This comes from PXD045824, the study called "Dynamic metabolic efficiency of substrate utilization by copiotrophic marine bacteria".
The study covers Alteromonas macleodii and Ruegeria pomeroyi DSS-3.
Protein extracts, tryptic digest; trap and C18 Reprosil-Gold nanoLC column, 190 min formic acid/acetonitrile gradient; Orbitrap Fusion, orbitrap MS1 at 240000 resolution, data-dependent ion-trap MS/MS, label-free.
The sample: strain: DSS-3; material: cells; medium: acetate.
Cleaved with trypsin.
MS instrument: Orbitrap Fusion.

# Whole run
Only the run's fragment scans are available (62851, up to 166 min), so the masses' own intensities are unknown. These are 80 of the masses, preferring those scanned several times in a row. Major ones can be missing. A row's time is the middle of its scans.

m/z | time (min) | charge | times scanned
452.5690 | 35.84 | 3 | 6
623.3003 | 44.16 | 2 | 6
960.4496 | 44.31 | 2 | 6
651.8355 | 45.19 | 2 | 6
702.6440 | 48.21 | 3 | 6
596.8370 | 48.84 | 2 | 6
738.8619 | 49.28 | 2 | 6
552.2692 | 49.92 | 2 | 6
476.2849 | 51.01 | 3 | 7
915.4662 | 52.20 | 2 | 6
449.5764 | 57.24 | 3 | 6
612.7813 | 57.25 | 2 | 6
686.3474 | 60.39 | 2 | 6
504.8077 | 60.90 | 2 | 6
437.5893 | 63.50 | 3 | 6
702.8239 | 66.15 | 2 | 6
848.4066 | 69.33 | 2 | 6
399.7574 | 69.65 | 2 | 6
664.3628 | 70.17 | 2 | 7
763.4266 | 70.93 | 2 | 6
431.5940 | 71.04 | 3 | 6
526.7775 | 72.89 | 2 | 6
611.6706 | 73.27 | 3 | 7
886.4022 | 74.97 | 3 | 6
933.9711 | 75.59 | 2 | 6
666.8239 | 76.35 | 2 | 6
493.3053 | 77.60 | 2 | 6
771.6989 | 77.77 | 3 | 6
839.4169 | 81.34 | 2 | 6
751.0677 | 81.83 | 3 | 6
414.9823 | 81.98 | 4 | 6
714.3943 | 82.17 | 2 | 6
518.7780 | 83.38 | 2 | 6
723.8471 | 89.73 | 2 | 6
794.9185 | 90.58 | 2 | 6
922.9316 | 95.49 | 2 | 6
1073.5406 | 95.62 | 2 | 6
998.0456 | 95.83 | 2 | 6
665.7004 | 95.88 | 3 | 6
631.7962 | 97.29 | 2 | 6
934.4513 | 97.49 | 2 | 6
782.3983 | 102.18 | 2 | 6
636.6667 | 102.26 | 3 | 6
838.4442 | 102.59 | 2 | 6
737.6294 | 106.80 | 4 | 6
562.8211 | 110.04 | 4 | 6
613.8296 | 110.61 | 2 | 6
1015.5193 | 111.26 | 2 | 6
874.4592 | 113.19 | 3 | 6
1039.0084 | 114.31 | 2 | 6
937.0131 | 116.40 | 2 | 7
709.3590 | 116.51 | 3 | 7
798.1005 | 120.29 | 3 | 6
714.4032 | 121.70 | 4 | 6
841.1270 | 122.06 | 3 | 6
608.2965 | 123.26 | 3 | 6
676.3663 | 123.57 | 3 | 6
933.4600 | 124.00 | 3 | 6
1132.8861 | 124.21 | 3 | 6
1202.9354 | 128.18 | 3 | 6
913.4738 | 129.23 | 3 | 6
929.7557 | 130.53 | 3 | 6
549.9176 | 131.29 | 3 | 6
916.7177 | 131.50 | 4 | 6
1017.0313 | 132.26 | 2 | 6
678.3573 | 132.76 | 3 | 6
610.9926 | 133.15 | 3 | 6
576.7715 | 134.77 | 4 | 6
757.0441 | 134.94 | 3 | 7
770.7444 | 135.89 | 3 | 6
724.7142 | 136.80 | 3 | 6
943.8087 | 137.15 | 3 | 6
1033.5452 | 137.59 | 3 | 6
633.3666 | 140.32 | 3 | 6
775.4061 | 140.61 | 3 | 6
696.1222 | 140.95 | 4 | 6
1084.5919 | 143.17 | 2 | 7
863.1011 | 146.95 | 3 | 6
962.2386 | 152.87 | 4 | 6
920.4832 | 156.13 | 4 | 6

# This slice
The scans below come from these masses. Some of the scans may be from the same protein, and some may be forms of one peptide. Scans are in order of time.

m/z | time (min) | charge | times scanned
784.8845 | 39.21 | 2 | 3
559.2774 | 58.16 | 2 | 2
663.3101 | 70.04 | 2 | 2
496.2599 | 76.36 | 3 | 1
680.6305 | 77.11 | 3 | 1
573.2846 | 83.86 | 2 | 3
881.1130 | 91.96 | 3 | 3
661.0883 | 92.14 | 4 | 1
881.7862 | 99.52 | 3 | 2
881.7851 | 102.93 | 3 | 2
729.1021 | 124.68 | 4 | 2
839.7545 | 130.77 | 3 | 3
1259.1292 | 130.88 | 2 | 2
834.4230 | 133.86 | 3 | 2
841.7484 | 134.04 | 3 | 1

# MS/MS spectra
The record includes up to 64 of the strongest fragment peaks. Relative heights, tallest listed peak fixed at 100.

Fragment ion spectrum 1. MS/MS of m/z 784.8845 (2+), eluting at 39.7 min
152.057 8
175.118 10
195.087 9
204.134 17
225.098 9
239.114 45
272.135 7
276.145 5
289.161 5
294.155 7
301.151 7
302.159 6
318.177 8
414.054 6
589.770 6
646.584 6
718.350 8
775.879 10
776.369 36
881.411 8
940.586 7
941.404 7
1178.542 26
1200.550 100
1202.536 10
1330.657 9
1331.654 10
Assignments: b2 = 239.114, y2 = 204.134, y13 isotope = 1331.654, p-18^2+ = 775.879, y13 = 1330.657, y3 = 318.177, y3-17 = 301.151
Candidate: HTVAQANATLDENGK
Conf.: 90%
Alternatives: none found

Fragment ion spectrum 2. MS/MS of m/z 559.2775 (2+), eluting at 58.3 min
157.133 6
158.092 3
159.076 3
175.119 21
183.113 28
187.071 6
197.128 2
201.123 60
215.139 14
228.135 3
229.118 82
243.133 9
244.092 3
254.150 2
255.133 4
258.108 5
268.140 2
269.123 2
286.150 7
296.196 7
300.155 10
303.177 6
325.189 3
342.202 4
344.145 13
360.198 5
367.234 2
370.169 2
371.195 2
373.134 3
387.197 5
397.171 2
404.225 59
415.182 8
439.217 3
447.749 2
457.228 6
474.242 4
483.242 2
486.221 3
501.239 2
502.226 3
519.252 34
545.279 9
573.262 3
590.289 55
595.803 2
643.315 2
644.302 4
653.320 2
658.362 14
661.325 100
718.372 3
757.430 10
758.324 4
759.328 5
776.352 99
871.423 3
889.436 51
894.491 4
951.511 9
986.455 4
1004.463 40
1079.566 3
Assignments: y6 = 661.325, y7 = 776.352, b2 = 229.118, a2 = 201.123, y3 = 404.225, y5 = 590.289, y8 = 889.436, y9 = 1004.463, y4 = 519.252, y1 = 175.119, DLD internal = 344.145, LDA internal = 300.155, DLDA internal = 415.182, y2-17 = 286.150, DA internal = 187.071, y2 = 303.177, b4 = 457.228, DAA internal = 258.108, y7-17 = 759.328, y3-17 = 387.197, y9-18 = 986.455, y6-17 = 644.302, b3 = 342.202, y4-17 = 502.226, y1-17 = 158.092, y8-18 = 871.423, b4-18 = 439.217, DA-28 internal = 159.076, y5-17 = 573.262, DAAD internal = 373.134, y6-18 = 643.315, y4-18 = 501.239
Candidate: LDLDAADTQR
Conf.: 99%
Alternatives: none found

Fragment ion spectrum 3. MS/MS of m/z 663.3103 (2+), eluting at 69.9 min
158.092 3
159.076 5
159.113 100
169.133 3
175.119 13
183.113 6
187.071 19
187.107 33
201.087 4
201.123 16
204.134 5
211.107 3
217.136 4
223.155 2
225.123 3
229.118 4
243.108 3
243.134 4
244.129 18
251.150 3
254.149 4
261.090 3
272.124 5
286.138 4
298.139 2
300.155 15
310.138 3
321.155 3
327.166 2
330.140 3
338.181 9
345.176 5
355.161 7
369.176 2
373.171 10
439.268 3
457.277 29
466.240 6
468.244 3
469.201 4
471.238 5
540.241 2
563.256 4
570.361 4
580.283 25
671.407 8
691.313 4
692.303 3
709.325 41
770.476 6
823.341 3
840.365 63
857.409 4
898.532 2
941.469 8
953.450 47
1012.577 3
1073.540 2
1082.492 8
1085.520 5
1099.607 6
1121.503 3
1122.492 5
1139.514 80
Assignments: a2 = 159.113, y9 = 1139.514, y6 = 840.365, y7 = 953.450, y5 = 709.325, b2 = 187.107, y4 = 580.283, GE internal = 187.071, b3 = 244.129, GEL internal = 300.155, y1 = 175.119, b4 = 373.171, y2 = 338.181, y8 = 1082.492, y3 = 466.240, GE-28 internal = 159.076, a4 = 345.176, y9-17 = 1122.492, y4-17 = 563.256, EL internal = 243.134, y5-18 = 691.313, VGE internal = 286.138, NQ internal = 243.108, b5-18 = 468.244, y9-18 = 1121.503, y5-17 = 692.303, EL-18 internal = 225.123, y6-17 = 823.341, y2-17 = 321.155, ME internal = 261.090, y1-17 = 158.092
Candidate: SVGELMENQYR
Conf.: 99%
Alternatives: none found

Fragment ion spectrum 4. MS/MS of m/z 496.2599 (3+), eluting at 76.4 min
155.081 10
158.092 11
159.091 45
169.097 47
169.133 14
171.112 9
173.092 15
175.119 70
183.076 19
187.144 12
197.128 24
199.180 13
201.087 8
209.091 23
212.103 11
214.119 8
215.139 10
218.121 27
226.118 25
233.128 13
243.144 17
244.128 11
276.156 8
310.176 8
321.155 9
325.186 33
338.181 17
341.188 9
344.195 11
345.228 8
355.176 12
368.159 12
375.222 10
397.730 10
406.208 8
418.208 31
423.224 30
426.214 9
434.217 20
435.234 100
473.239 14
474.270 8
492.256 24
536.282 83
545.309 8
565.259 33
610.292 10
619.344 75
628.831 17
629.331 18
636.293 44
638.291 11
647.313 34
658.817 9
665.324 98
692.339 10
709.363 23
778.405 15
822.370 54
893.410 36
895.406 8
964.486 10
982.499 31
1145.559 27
Assignments: y3 = 435.234, y5 = 665.324, y4 = 536.282, y1 = 175.119, y5-18 = 647.313, b3-17 = 325.186, y3-17 = 418.208, y8 = 982.499, y3^2+ = 218.121, y9 = 1145.559, b6 = 709.363, y2 = 338.181, NK internal = 243.144, y6 = 778.405, YGF internal = 368.159, y1-17 = 158.092, b6-17 = 692.339, y8-18 = 964.486, y2-17 = 321.155, b2 = 214.119, NKY internal = 406.208
Candidate: VNKYGFIETPYR
Conf.: 99%
Alternatives: none found

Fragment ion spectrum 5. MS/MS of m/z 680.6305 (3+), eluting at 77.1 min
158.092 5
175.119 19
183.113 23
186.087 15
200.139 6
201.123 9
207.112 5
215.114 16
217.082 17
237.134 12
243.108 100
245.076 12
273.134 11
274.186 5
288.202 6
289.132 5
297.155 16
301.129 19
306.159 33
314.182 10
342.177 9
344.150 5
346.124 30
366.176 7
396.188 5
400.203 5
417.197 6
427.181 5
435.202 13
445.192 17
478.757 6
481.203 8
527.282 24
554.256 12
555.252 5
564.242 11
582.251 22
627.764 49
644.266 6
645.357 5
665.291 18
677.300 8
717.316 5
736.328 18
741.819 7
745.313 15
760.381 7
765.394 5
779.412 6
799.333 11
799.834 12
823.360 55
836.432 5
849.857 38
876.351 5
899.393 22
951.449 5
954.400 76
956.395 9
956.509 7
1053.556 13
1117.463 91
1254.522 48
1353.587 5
Assignments: b3 = 243.108, y9 = 1117.463, y8 = 954.400, y7 = 823.360, y10^2+ = 627.764, y10 = 1254.522, y14^2+ = 849.857, y2 = 306.159, TDE internal = 346.124, VT-18 internal = 183.113, y15^2+ = 899.393, HY internal = 301.129, y1 = 175.119, y5 = 665.291, y6 = 736.328, VTDE internal = 445.192, TD internal = 217.082, a3 = 215.114, GQ internal = 186.087, y3 = 435.202, y13^2+ isotope = 799.834, VH internal = 237.134, DE internal = 245.076, y4 = 564.242, y13^2+ = 799.333, HY-28 internal = 273.134, a4 = 314.182, b4 = 342.177, VT internal = 201.123, DEVH internal = 481.203, y11^2+ = 677.300, EVH internal = 366.176, y12^2+ = 741.819, b12-17^2+ = 644.266, y11 = 1353.587, y2-17 = 289.132, y1-17 = 158.092
Candidate: GGQVTDEVHYMSATEEMR
Conf.: 99%
Alternatives: none found
Likely interfering peptide: VLKGEAPNTERPGAHLPPVDLEEVR (4+), giving y2 = 274.186, y5 = 645.357, y6 = 760.381, y8 = 956.509, y9 = 1053.556

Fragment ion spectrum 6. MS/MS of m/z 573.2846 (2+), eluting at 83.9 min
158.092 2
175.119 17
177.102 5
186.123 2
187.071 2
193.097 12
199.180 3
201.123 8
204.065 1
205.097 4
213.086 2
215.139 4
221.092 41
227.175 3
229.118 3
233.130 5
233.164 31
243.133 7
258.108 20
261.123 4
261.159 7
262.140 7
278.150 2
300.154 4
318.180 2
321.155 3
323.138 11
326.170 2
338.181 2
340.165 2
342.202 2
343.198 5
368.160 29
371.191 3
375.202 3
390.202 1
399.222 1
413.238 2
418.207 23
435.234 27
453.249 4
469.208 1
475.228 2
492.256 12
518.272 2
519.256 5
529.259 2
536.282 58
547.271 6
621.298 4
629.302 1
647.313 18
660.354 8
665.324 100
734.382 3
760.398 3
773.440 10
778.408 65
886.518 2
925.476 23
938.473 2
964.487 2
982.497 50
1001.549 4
Compared with scan 4, the neutral mass is about 341.20 Da lighter. The peaks in common include that scan's y1, y2, y3, y4, y5, y6 and y8. Moved by the same mass: scan 4's b6 to 368.160 (b3 here).
Assignments: y5 = 665.324, y6 = 778.408, y4 = 536.282, y8 = 982.497, b2 = 221.092, FI-28 internal = 233.164, b3 = 368.160, y3 = 435.234, y3-17 = 418.207, y7 = 925.476, y5-18 = 647.313, y1 = 175.119, a2 = 193.097, IE internal = 243.133, FI internal = 261.159, y4-17 = 519.256, GF-28 internal = 177.102, PY-28 internal = 233.130, PY internal = 261.123, GF internal = 205.097, IE-28 internal = 215.139, y2-17 = 321.155, y6-18 = 760.398, GFI internal = 318.180, y1-17 = 158.092, y2 = 338.181, y4-18 = 518.272, a3 = 340.165, y8-18 = 964.487, FIE internal = 390.202
Candidate: YGFIETPYR
Conf.: 99%
Alternatives: none found
Likely interfering peptide: AADILLEGVDK (2+), giving b3 = 258.108, y2 = 262.140, b4 = 371.191, y5 = 547.271, y6 = 660.354, y7 = 773.440, y8 = 886.518, y9 = 1001.549

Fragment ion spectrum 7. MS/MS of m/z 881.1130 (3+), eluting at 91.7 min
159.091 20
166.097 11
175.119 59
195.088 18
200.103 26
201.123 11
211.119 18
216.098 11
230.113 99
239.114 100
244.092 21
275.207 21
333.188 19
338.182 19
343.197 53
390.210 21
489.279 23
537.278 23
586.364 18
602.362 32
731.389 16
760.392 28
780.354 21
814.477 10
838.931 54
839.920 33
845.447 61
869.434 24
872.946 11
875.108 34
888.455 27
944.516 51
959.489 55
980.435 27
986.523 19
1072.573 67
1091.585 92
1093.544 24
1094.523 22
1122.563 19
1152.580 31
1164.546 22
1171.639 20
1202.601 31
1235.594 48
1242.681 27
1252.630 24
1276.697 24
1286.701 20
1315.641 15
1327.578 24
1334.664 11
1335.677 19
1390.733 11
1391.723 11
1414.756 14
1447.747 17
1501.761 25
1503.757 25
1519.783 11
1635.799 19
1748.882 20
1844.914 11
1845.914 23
Compared with scan 1, this peptide measures about 1072.56 Da heavier. Recurring here: that scan's b2. Moved by the same mass: scan 1's y2 to 1276.697 (y11 here), y3 to 1390.733 (y12 here).
Assignments: b2 = 239.114, y9 = 1091.585, y7 = 845.447, y1 = 175.119, y8 = 944.516, p-18^3+ = 875.108, y5 = 602.362, y21^2+ = 1152.580, y13^2+ = 760.392, y13-18 = 1501.761, y11 = 1276.697, y23^2+ = 1252.630, b5 = 537.278, y4 = 489.279, y3 = 390.210, b3 = 338.182, b11 = 1122.563, a2 = 211.119, y13 = 1519.783, y12 = 1390.733
Candidate: HTVAQANATLDENGKFVNELVNTR
Conf.: 99%
Alternatives: none found

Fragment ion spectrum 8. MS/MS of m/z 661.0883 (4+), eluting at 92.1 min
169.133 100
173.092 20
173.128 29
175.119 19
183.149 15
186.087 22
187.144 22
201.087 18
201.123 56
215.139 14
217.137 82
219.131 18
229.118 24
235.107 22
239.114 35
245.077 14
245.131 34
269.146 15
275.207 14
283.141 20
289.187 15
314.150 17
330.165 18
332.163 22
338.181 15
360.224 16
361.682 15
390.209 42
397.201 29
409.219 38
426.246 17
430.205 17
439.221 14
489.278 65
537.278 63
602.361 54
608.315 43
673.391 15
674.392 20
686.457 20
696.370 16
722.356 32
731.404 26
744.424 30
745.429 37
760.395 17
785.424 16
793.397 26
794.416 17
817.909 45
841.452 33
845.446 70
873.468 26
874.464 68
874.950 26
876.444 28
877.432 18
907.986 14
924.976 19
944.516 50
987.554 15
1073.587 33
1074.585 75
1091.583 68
The same neutral mass as scan 7, in a different charge state and at about the same time. Shared peaks include scan 7's y1, y3, y4, y5, y7, y8, y9 and y13^2+.
Assignments: y7 = 845.446, y9 = 1091.583, y4 = 489.278, b5 = 537.278, TV internal = 201.123, y5 = 602.361, y8 = 944.516, y14^2+ = 817.909, b6 = 608.315, y3 = 390.209, b4 = 409.219, b2 = 239.114, b7 = 722.356, TV-28 internal = 173.128, b8^2+ = 397.201, b8 = 793.397, y6 = 731.404, LD internal = 229.118, TL-28 internal = 187.144, AN internal = 186.087, AT internal = 173.092, y16^2+ = 924.976, y1 = 175.119, TLD internal = 330.165, y13^2+ = 760.395, b7^2+ = 361.682, b3 = 338.181, TL internal = 215.139, DE internal = 245.077
Candidate: HTVAQANATLDENGKFVNELVNTR
Conf.: 99%
Alternatives: none found

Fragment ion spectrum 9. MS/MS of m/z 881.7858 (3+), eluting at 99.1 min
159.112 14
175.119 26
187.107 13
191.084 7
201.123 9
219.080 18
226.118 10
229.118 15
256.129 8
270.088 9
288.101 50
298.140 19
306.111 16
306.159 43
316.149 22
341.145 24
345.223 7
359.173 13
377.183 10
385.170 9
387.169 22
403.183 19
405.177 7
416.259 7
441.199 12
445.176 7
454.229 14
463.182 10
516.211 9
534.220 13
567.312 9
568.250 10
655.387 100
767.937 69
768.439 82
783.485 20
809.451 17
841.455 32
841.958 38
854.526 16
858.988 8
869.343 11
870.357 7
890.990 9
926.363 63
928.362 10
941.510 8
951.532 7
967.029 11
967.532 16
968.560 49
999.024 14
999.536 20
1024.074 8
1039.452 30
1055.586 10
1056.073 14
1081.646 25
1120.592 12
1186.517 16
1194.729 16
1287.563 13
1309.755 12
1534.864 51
Assignments: y7 = 655.387, y15^2+ isotope = 768.439, y15^2+ = 767.937, y15 = 1534.864, b3-18 = 288.101, y10 = 968.560, y16^2+ isotope = 841.958, y16^2+ = 841.455, y1 = 175.119, y11 = 1081.646, PQD internal = 341.145, SVE internal = 316.149, b4-18 = 387.169, y8 = 783.485, SSVE internal = 403.183, SVE-18 internal = 298.140, b2 = 219.080, y16-64^2+ = 809.451, b3 = 306.111, y9 = 854.526, y19-64^2+ isotope = 967.532, y12 = 1194.729, VE internal = 229.118, y19^2+ = 999.024, PQDL internal = 454.229, SV-28 internal = 159.112, SV internal = 187.107, b5 = 534.220, y13 = 1309.755, y19-64^2+ = 967.029, a4 = 377.183, PQ internal = 226.118, DTVM(ox) internal = 463.182, PQDLI internal = 567.312, y17^2+ = 890.990, b5-18 = 516.211, TV internal = 201.123, y17-64^2+ = 858.988, y18^2+ = 941.510, b4 = 405.177, y10-17 = 951.532, a2 = 191.084, y4 = 416.259, y3 = 345.223
Candidate: MSSVEIDTVM(ox)PQDLINAKPAAAAVR
Conf.: 99%
Alternatives: none found
Likely interfering peptide: STNGDTFLGGEDFDMR (2+), giving y2 = 306.159, y4 = 568.250, y7 = 869.343, y8 = 926.363, y9 = 1039.452, y10 = 1186.517, y11 = 1287.563

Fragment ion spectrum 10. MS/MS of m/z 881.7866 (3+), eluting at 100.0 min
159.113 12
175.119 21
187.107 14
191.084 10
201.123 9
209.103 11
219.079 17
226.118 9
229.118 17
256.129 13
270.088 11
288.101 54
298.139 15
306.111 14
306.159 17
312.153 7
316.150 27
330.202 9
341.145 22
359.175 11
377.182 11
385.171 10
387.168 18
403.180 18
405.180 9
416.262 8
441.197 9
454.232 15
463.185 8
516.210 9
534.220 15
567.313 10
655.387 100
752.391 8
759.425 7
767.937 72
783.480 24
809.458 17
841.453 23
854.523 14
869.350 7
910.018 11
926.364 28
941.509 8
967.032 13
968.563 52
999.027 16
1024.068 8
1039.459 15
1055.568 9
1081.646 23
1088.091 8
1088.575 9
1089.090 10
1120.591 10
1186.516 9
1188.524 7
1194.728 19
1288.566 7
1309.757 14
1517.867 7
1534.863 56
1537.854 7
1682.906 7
Same precursor as scan 9. Recurring here: that scan's y11, y12, y13, y15, y15^2+, y16^2+, y18^2+ and y19^2+.
Assignments: y7 = 655.387, y15^2+ = 767.937, y15 = 1534.863, b3-18 = 288.101, y10 = 968.563, SVE internal = 316.150, y8 = 783.480, y16^2+ = 841.453, y11 = 1081.646, PQD internal = 341.145, y1 = 175.119, y12 = 1194.728, SSVE internal = 403.180, b4-18 = 387.168, b2 = 219.079, VE internal = 229.118, y16-64^2+ = 809.458, y19^2+ = 999.027, SVE-18 internal = 298.139, PQDL internal = 454.232, b5 = 534.220, b3 = 306.111, y9 = 854.523, SV internal = 187.107, y13 = 1309.757, y19-64^2+ = 967.032, SV-28 internal = 159.113, a4 = 377.182, a2 = 191.084, PQDLI internal = 567.313, PQ internal = 226.118, y20^2+ = 1055.568, TV internal = 201.123, b4 = 405.180, b5-18 = 516.210, y4 = 416.262, DTVM(ox) internal = 463.185, y18^2+ = 941.509, y15-17^2+ = 759.425, b11-18 = 1188.524
Candidate: MSSVEIDTVM(ox)PQDLINAKPAAAAVR
Conf.: 99%
Alternatives: none found

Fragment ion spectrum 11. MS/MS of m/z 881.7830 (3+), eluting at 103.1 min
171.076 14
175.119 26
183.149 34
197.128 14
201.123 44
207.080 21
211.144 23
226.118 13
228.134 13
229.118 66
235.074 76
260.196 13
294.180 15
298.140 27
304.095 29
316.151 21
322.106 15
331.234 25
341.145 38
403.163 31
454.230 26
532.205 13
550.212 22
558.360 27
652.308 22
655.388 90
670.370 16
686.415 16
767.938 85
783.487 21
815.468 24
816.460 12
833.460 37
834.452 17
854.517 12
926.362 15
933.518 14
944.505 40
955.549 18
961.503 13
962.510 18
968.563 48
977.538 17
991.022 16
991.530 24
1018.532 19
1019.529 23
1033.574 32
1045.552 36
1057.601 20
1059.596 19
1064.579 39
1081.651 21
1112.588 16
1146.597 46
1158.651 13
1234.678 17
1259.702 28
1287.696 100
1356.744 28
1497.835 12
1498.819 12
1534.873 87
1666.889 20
The same precursor as scan 9, but 4 min later. A modification may sit on another residue here, which would move the fragments between the two sites. Shared peaks include scan 9's y1, y7, y8, y9, y10, y11, y15 and y15^2+.
Assignments: y7 = 655.388, y15 = 1534.873, y15^2+ = 767.938, b2 = 235.074, y10 = 968.563, PQD internal = 341.145, y16^2+ = 833.460, b4-18 = 403.163, b3-18 = 304.095, SVE-18 internal = 298.140, y1 = 175.119, PQDL internal = 454.230, y19^2+ isotope = 991.530, b5 = 550.212, y11 = 1081.651, SVE internal = 316.151, y8 = 783.487, a2 = 207.080, y19^2+ = 991.022, b3 = 322.106, y18^2+ = 933.518, b2-64 = 171.076, b5-18 = 532.205, y9 = 854.517
Candidate: M(ox)SSVEIDTVMPQDLINAKPAAAAVR
Conf.: 99%
Alternatives: none found
Likely interfering peptide: VELSYRPVITEPLTTEEQGGIALK (3+), giving b2 = 229.118, y2 = 260.196, y3 = 331.234, y6 = 558.360, y7 = 686.415, y9 = 944.505, y10 = 1045.552, b9 = 1057.601, y11 = 1146.597, b10 = 1158.651, b11 = 1287.696, y13 = 1356.744, b13 = 1497.835

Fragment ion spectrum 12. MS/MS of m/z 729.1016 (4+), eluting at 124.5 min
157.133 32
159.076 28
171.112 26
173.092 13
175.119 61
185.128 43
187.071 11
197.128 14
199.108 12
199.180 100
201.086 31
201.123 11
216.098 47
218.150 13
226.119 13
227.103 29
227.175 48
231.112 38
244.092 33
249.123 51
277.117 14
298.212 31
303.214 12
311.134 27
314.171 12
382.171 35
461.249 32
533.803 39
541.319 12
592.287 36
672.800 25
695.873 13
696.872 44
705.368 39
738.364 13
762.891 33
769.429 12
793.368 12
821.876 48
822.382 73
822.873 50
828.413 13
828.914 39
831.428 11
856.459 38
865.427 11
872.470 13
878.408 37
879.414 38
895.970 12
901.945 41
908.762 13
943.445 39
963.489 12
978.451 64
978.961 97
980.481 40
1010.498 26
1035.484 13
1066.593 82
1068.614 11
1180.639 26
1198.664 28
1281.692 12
Assignments: y9 = 1066.593, y1 = 175.119, a2 = 249.123, y12-17^2+ = 696.872, y15^2+ = 901.945, y12^2+ = 705.368, y9^2+ = 533.803, y7 = 856.459, b8-18 isotope = 879.414, b8-18 = 878.408, y13^2+ = 762.891, y10 = 1180.639, b2 = 277.117, y14^2+ = 828.413, y11 = 1281.692, y4 = 541.319, y6 = 769.429, y2 = 303.214
Candidate: EFFGSSQLSQFMDQTNPLSEVTHKR
Conf.: 99%
Alternatives: none found

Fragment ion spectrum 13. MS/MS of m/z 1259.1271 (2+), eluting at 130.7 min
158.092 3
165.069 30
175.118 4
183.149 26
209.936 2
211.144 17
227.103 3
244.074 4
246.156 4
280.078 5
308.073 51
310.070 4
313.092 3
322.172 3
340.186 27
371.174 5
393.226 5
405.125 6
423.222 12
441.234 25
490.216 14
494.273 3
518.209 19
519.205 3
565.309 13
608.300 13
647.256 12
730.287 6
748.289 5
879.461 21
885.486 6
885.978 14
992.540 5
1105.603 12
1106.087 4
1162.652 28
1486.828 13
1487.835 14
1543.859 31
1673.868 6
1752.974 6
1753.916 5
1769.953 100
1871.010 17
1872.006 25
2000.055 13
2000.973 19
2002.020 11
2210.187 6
Assignments: y17 = 1769.953, b2 = 308.073, y15 = 1543.859, y11 = 1162.652, PIE internal = 340.186, PI-28 internal = 183.149, PIET internal = 441.234, y18 isotope = 1872.006, y8 = 879.461, b4 = 518.209, PI internal = 211.144, y18 = 1871.010, y14 isotope = 1487.835, a4 = 490.216, y5 = 565.309, PEGPNI internal = 608.300, y14 = 1486.828, y19 = 2000.055, b5 = 647.256, y21^2+ = 1105.603, b6-18 = 730.287, b3 = 405.125, y21 = 2210.187, y17^2+ = 885.486, y9 = 992.540, y3 = 393.226, a2 = 280.078, b6 = 748.289, C(cam)PI internal = 371.174, y1 = 175.118, y2 = 246.156, b2-64 = 244.074, y4 = 494.273, PE internal = 227.103, y1-17 = 158.092
Candidate: M(ox)C(cam)PIETPEGPNIGLINSLATFAR
Conf.: 99%
Alternatives: none found

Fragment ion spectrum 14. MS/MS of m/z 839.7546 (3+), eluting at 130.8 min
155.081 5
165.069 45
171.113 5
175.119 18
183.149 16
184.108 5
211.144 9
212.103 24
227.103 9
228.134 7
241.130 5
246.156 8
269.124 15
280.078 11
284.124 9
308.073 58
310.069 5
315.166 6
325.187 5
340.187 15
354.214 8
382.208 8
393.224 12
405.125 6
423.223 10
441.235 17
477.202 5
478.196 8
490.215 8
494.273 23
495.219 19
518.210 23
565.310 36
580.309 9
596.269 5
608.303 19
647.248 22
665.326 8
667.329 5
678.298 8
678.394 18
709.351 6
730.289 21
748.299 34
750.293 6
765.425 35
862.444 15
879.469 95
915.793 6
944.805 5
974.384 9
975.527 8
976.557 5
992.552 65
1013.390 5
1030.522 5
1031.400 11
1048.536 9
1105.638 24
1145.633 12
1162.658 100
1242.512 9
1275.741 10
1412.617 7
Same neutral mass as scan 13, at another charge and at about the same time. The peaks in common include scan 13's y1, y2, y3, y4, y5, y8, y9 and y11.
Assignments: y11 = 1162.658, y8 = 879.469, y9 = 992.552, b2 = 308.073, y5 = 565.310, y7 = 765.425, b6 = 748.299, PN internal = 212.103, y10 = 1105.638, b4 = 518.210, y4 = 494.273, b5 = 647.248, b6-18 = 730.289, PEGPNI internal = 608.303, PEGPN internal = 495.219, y1 = 175.119, y6 = 678.394, PIET internal = 441.235, PI-28 internal = 183.149, GPN internal = 269.124, PIE internal = 340.187, y8-17 = 862.444, y3 = 393.224, y11-17 = 1145.633, a2 = 280.078, y12 = 1275.741, b11 = 1242.512, PI internal = 211.144, PE internal = 227.103, PEG internal = 284.124, a4 = 490.215, GPNI internal = 382.208, y2 = 246.156, y9-17 = 975.527, NI internal = 228.134, b13 = 1412.617, INS internal = 315.166, b3 = 405.125, PN-28 internal = 184.108, PIETPE internal = 667.329, GP internal = 155.081, PNI internal = 325.187, IG internal = 171.113
Candidate: M(ox)C(cam)PIETPEGPNIGLINSLATFAR
Conf.: 99%
Alternatives: none found

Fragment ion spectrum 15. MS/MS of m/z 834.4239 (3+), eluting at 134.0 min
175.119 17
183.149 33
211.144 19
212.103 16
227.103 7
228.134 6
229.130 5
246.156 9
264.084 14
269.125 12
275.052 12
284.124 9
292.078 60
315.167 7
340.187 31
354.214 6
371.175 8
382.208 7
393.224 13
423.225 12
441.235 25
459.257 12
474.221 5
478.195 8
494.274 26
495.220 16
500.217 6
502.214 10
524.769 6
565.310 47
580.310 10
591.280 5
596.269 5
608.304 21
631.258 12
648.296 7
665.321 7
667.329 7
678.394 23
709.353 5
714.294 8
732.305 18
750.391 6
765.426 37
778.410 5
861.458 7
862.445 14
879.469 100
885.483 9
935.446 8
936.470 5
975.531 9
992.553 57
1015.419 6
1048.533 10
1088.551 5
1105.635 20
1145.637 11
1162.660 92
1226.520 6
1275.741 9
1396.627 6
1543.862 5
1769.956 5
Against scan 13, the neutral mass is about 15.99 Da lighter. The peaks in common include scan 13's y4, y5, y8, y9, y11, y15, y17 and y17^2+. Shifted by that mass: that scan's b2 to 292.078, b4 to 502.214, b5 to 631.258, b6 to 732.305.
Assignments: y8 = 879.469, y11 = 1162.660, b2 = 292.078, y9 = 992.553, y5 = 565.310, y7 = 765.426, PI-28 internal = 183.149, PIE internal = 340.187, y4 = 494.274, PIET internal = 441.235, y6 = 678.394, PEGPNI internal = 608.304, y10 = 1105.635, PI internal = 211.144, b6 = 732.305, y1 = 175.119, PEGPN internal = 495.220, PN internal = 212.103, a2 = 264.084, y8-17 = 862.445, y3 = 393.224, b5 = 631.258, GPN internal = 269.125, y11-17 = 1145.637, b4 = 502.214, y9-17 = 975.531, y2 = 246.156, PEG internal = 284.124, y17^2+ = 885.483, y12 = 1275.741, C(cam)PI internal = 371.175, b6-18 = 714.294, GPNI internal = 382.208, PE internal = 227.103, INS internal = 315.167, y8-18 = 861.458, PIETPE internal = 667.329, b13 = 1396.627, NI internal = 228.134, b11 = 1226.520, b9 = 1015.419, C(cam)PIE internal = 500.217, y17 = 1769.956, y15 = 1543.862, y2-17 = 229.130, a4 = 474.221
Candidate: MC(cam)PIETPEGPNIGLINSLATFAR
Conf.: 99%
Alternatives: none found

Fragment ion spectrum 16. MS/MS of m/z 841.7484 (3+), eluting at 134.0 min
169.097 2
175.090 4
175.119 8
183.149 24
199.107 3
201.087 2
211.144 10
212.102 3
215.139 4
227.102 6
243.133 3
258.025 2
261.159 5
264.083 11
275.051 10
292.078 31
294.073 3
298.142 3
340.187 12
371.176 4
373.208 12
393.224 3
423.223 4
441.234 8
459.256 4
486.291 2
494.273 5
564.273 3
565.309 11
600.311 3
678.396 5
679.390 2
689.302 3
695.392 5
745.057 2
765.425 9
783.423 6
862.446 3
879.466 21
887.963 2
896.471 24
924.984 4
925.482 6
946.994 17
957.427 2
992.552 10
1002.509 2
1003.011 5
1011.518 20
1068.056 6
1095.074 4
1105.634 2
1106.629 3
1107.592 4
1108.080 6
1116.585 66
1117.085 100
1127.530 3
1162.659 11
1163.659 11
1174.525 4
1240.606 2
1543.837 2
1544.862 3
Relative to scan 15, the neutral mass is about 21.97 Da heavier. Recurring here: that scan's y4, y5, y6, y7, y8, y9, y10 and y11. Shifted by that mass, divided by the ion's charge: that scan's y17^2+ to 896.471.
Assignments: y21^2+ isotope = 1117.085, y21^2+ = 1116.585, b2 = 292.078, PI-28 internal = 183.149, y17^2+ = 896.471, y8 = 879.466, y19^2+ = 1011.518, y18^2+ = 946.994, PIE internal = 340.187, SLAT internal = 373.208, y11 isotope = 1163.659, y5 = 565.309, y11 = 1162.659, a2 = 264.083, y9 = 992.552, PI internal = 211.144, y7 = 765.425, y1 = 175.119, PIET internal = 441.234, y21-17^2+ = 1108.080, y20^2+ = 1068.056, y6 = 678.396, y19-17^2+ = 1003.011, y4 = 494.273, y13^2+ = 695.392, IE-28 internal = 215.139, C(cam)PI internal = 371.176, PN internal = 212.102, y10 isotope = 1106.629, y8-17 = 862.446, TP internal = 199.107, y3 = 393.224, IE internal = 243.133, y10 = 1105.634, y17-17^2+ = 887.963, y19-18^2+ = 1002.509
Candidate: MC(cam)PIETPEGPNIGLINSLATFAR with a sodium ion in place of a proton (+21.982 Da) (unlocalised)
Conf.: 90%
Alternatives: none found

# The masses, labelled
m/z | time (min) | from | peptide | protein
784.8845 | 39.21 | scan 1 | HTVAQANATLDENGK | rpoB
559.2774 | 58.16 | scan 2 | LDLDAADTQR | rpoB
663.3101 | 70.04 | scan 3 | SVGELMENQYR | rpoB
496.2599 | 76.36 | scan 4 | VNKYGFIETPYR | rpoB
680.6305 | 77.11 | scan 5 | GGQVTDEVHYMSATEEMR | rpoB
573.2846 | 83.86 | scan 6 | YGFIETPYR | rpoB
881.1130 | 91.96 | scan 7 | HTVAQANATLDENGKFVNELVNTR | rpoB
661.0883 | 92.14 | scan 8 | HTVAQANATLDENGKFVNELVNTR | rpoB
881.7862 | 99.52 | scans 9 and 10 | MSSVEIDTVM(ox)PQDLINAKPAAAAVR | rpoB
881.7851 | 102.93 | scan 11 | M(ox)SSVEIDTVMPQDLINAKPAAAAVR | rpoB
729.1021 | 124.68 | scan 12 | EFFGSSQLSQFMDQTNPLSEVTHKR | rpoB
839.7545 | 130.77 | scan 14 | M(ox)C(cam)PIETPEGPNIGLINSLATFAR | rpoB
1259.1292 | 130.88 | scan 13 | M(ox)C(cam)PIETPEGPNIGLINSLATFAR | rpoB
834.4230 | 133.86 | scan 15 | MC(cam)PIETPEGPNIGLINSLATFAR | rpoB
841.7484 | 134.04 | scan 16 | MC(cam)PIETPEGPNIGLINSLATFAR with a sodium ion in place of a proton (+21.982 Da); the site is not settled | rpoB

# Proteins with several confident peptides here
- Scans 1, 2, 3, 4, 5, 6, 7, 8, 9, 10, 11, 12, 13, 14, 15 and 16: 10 peptides of DNA-directed RNA polymerase subunit beta (rpoB, Q5LMQ5). These scans cover residues 429-438, 475-485, 499-548, 578-612 and 616-657 of its 1378 residues.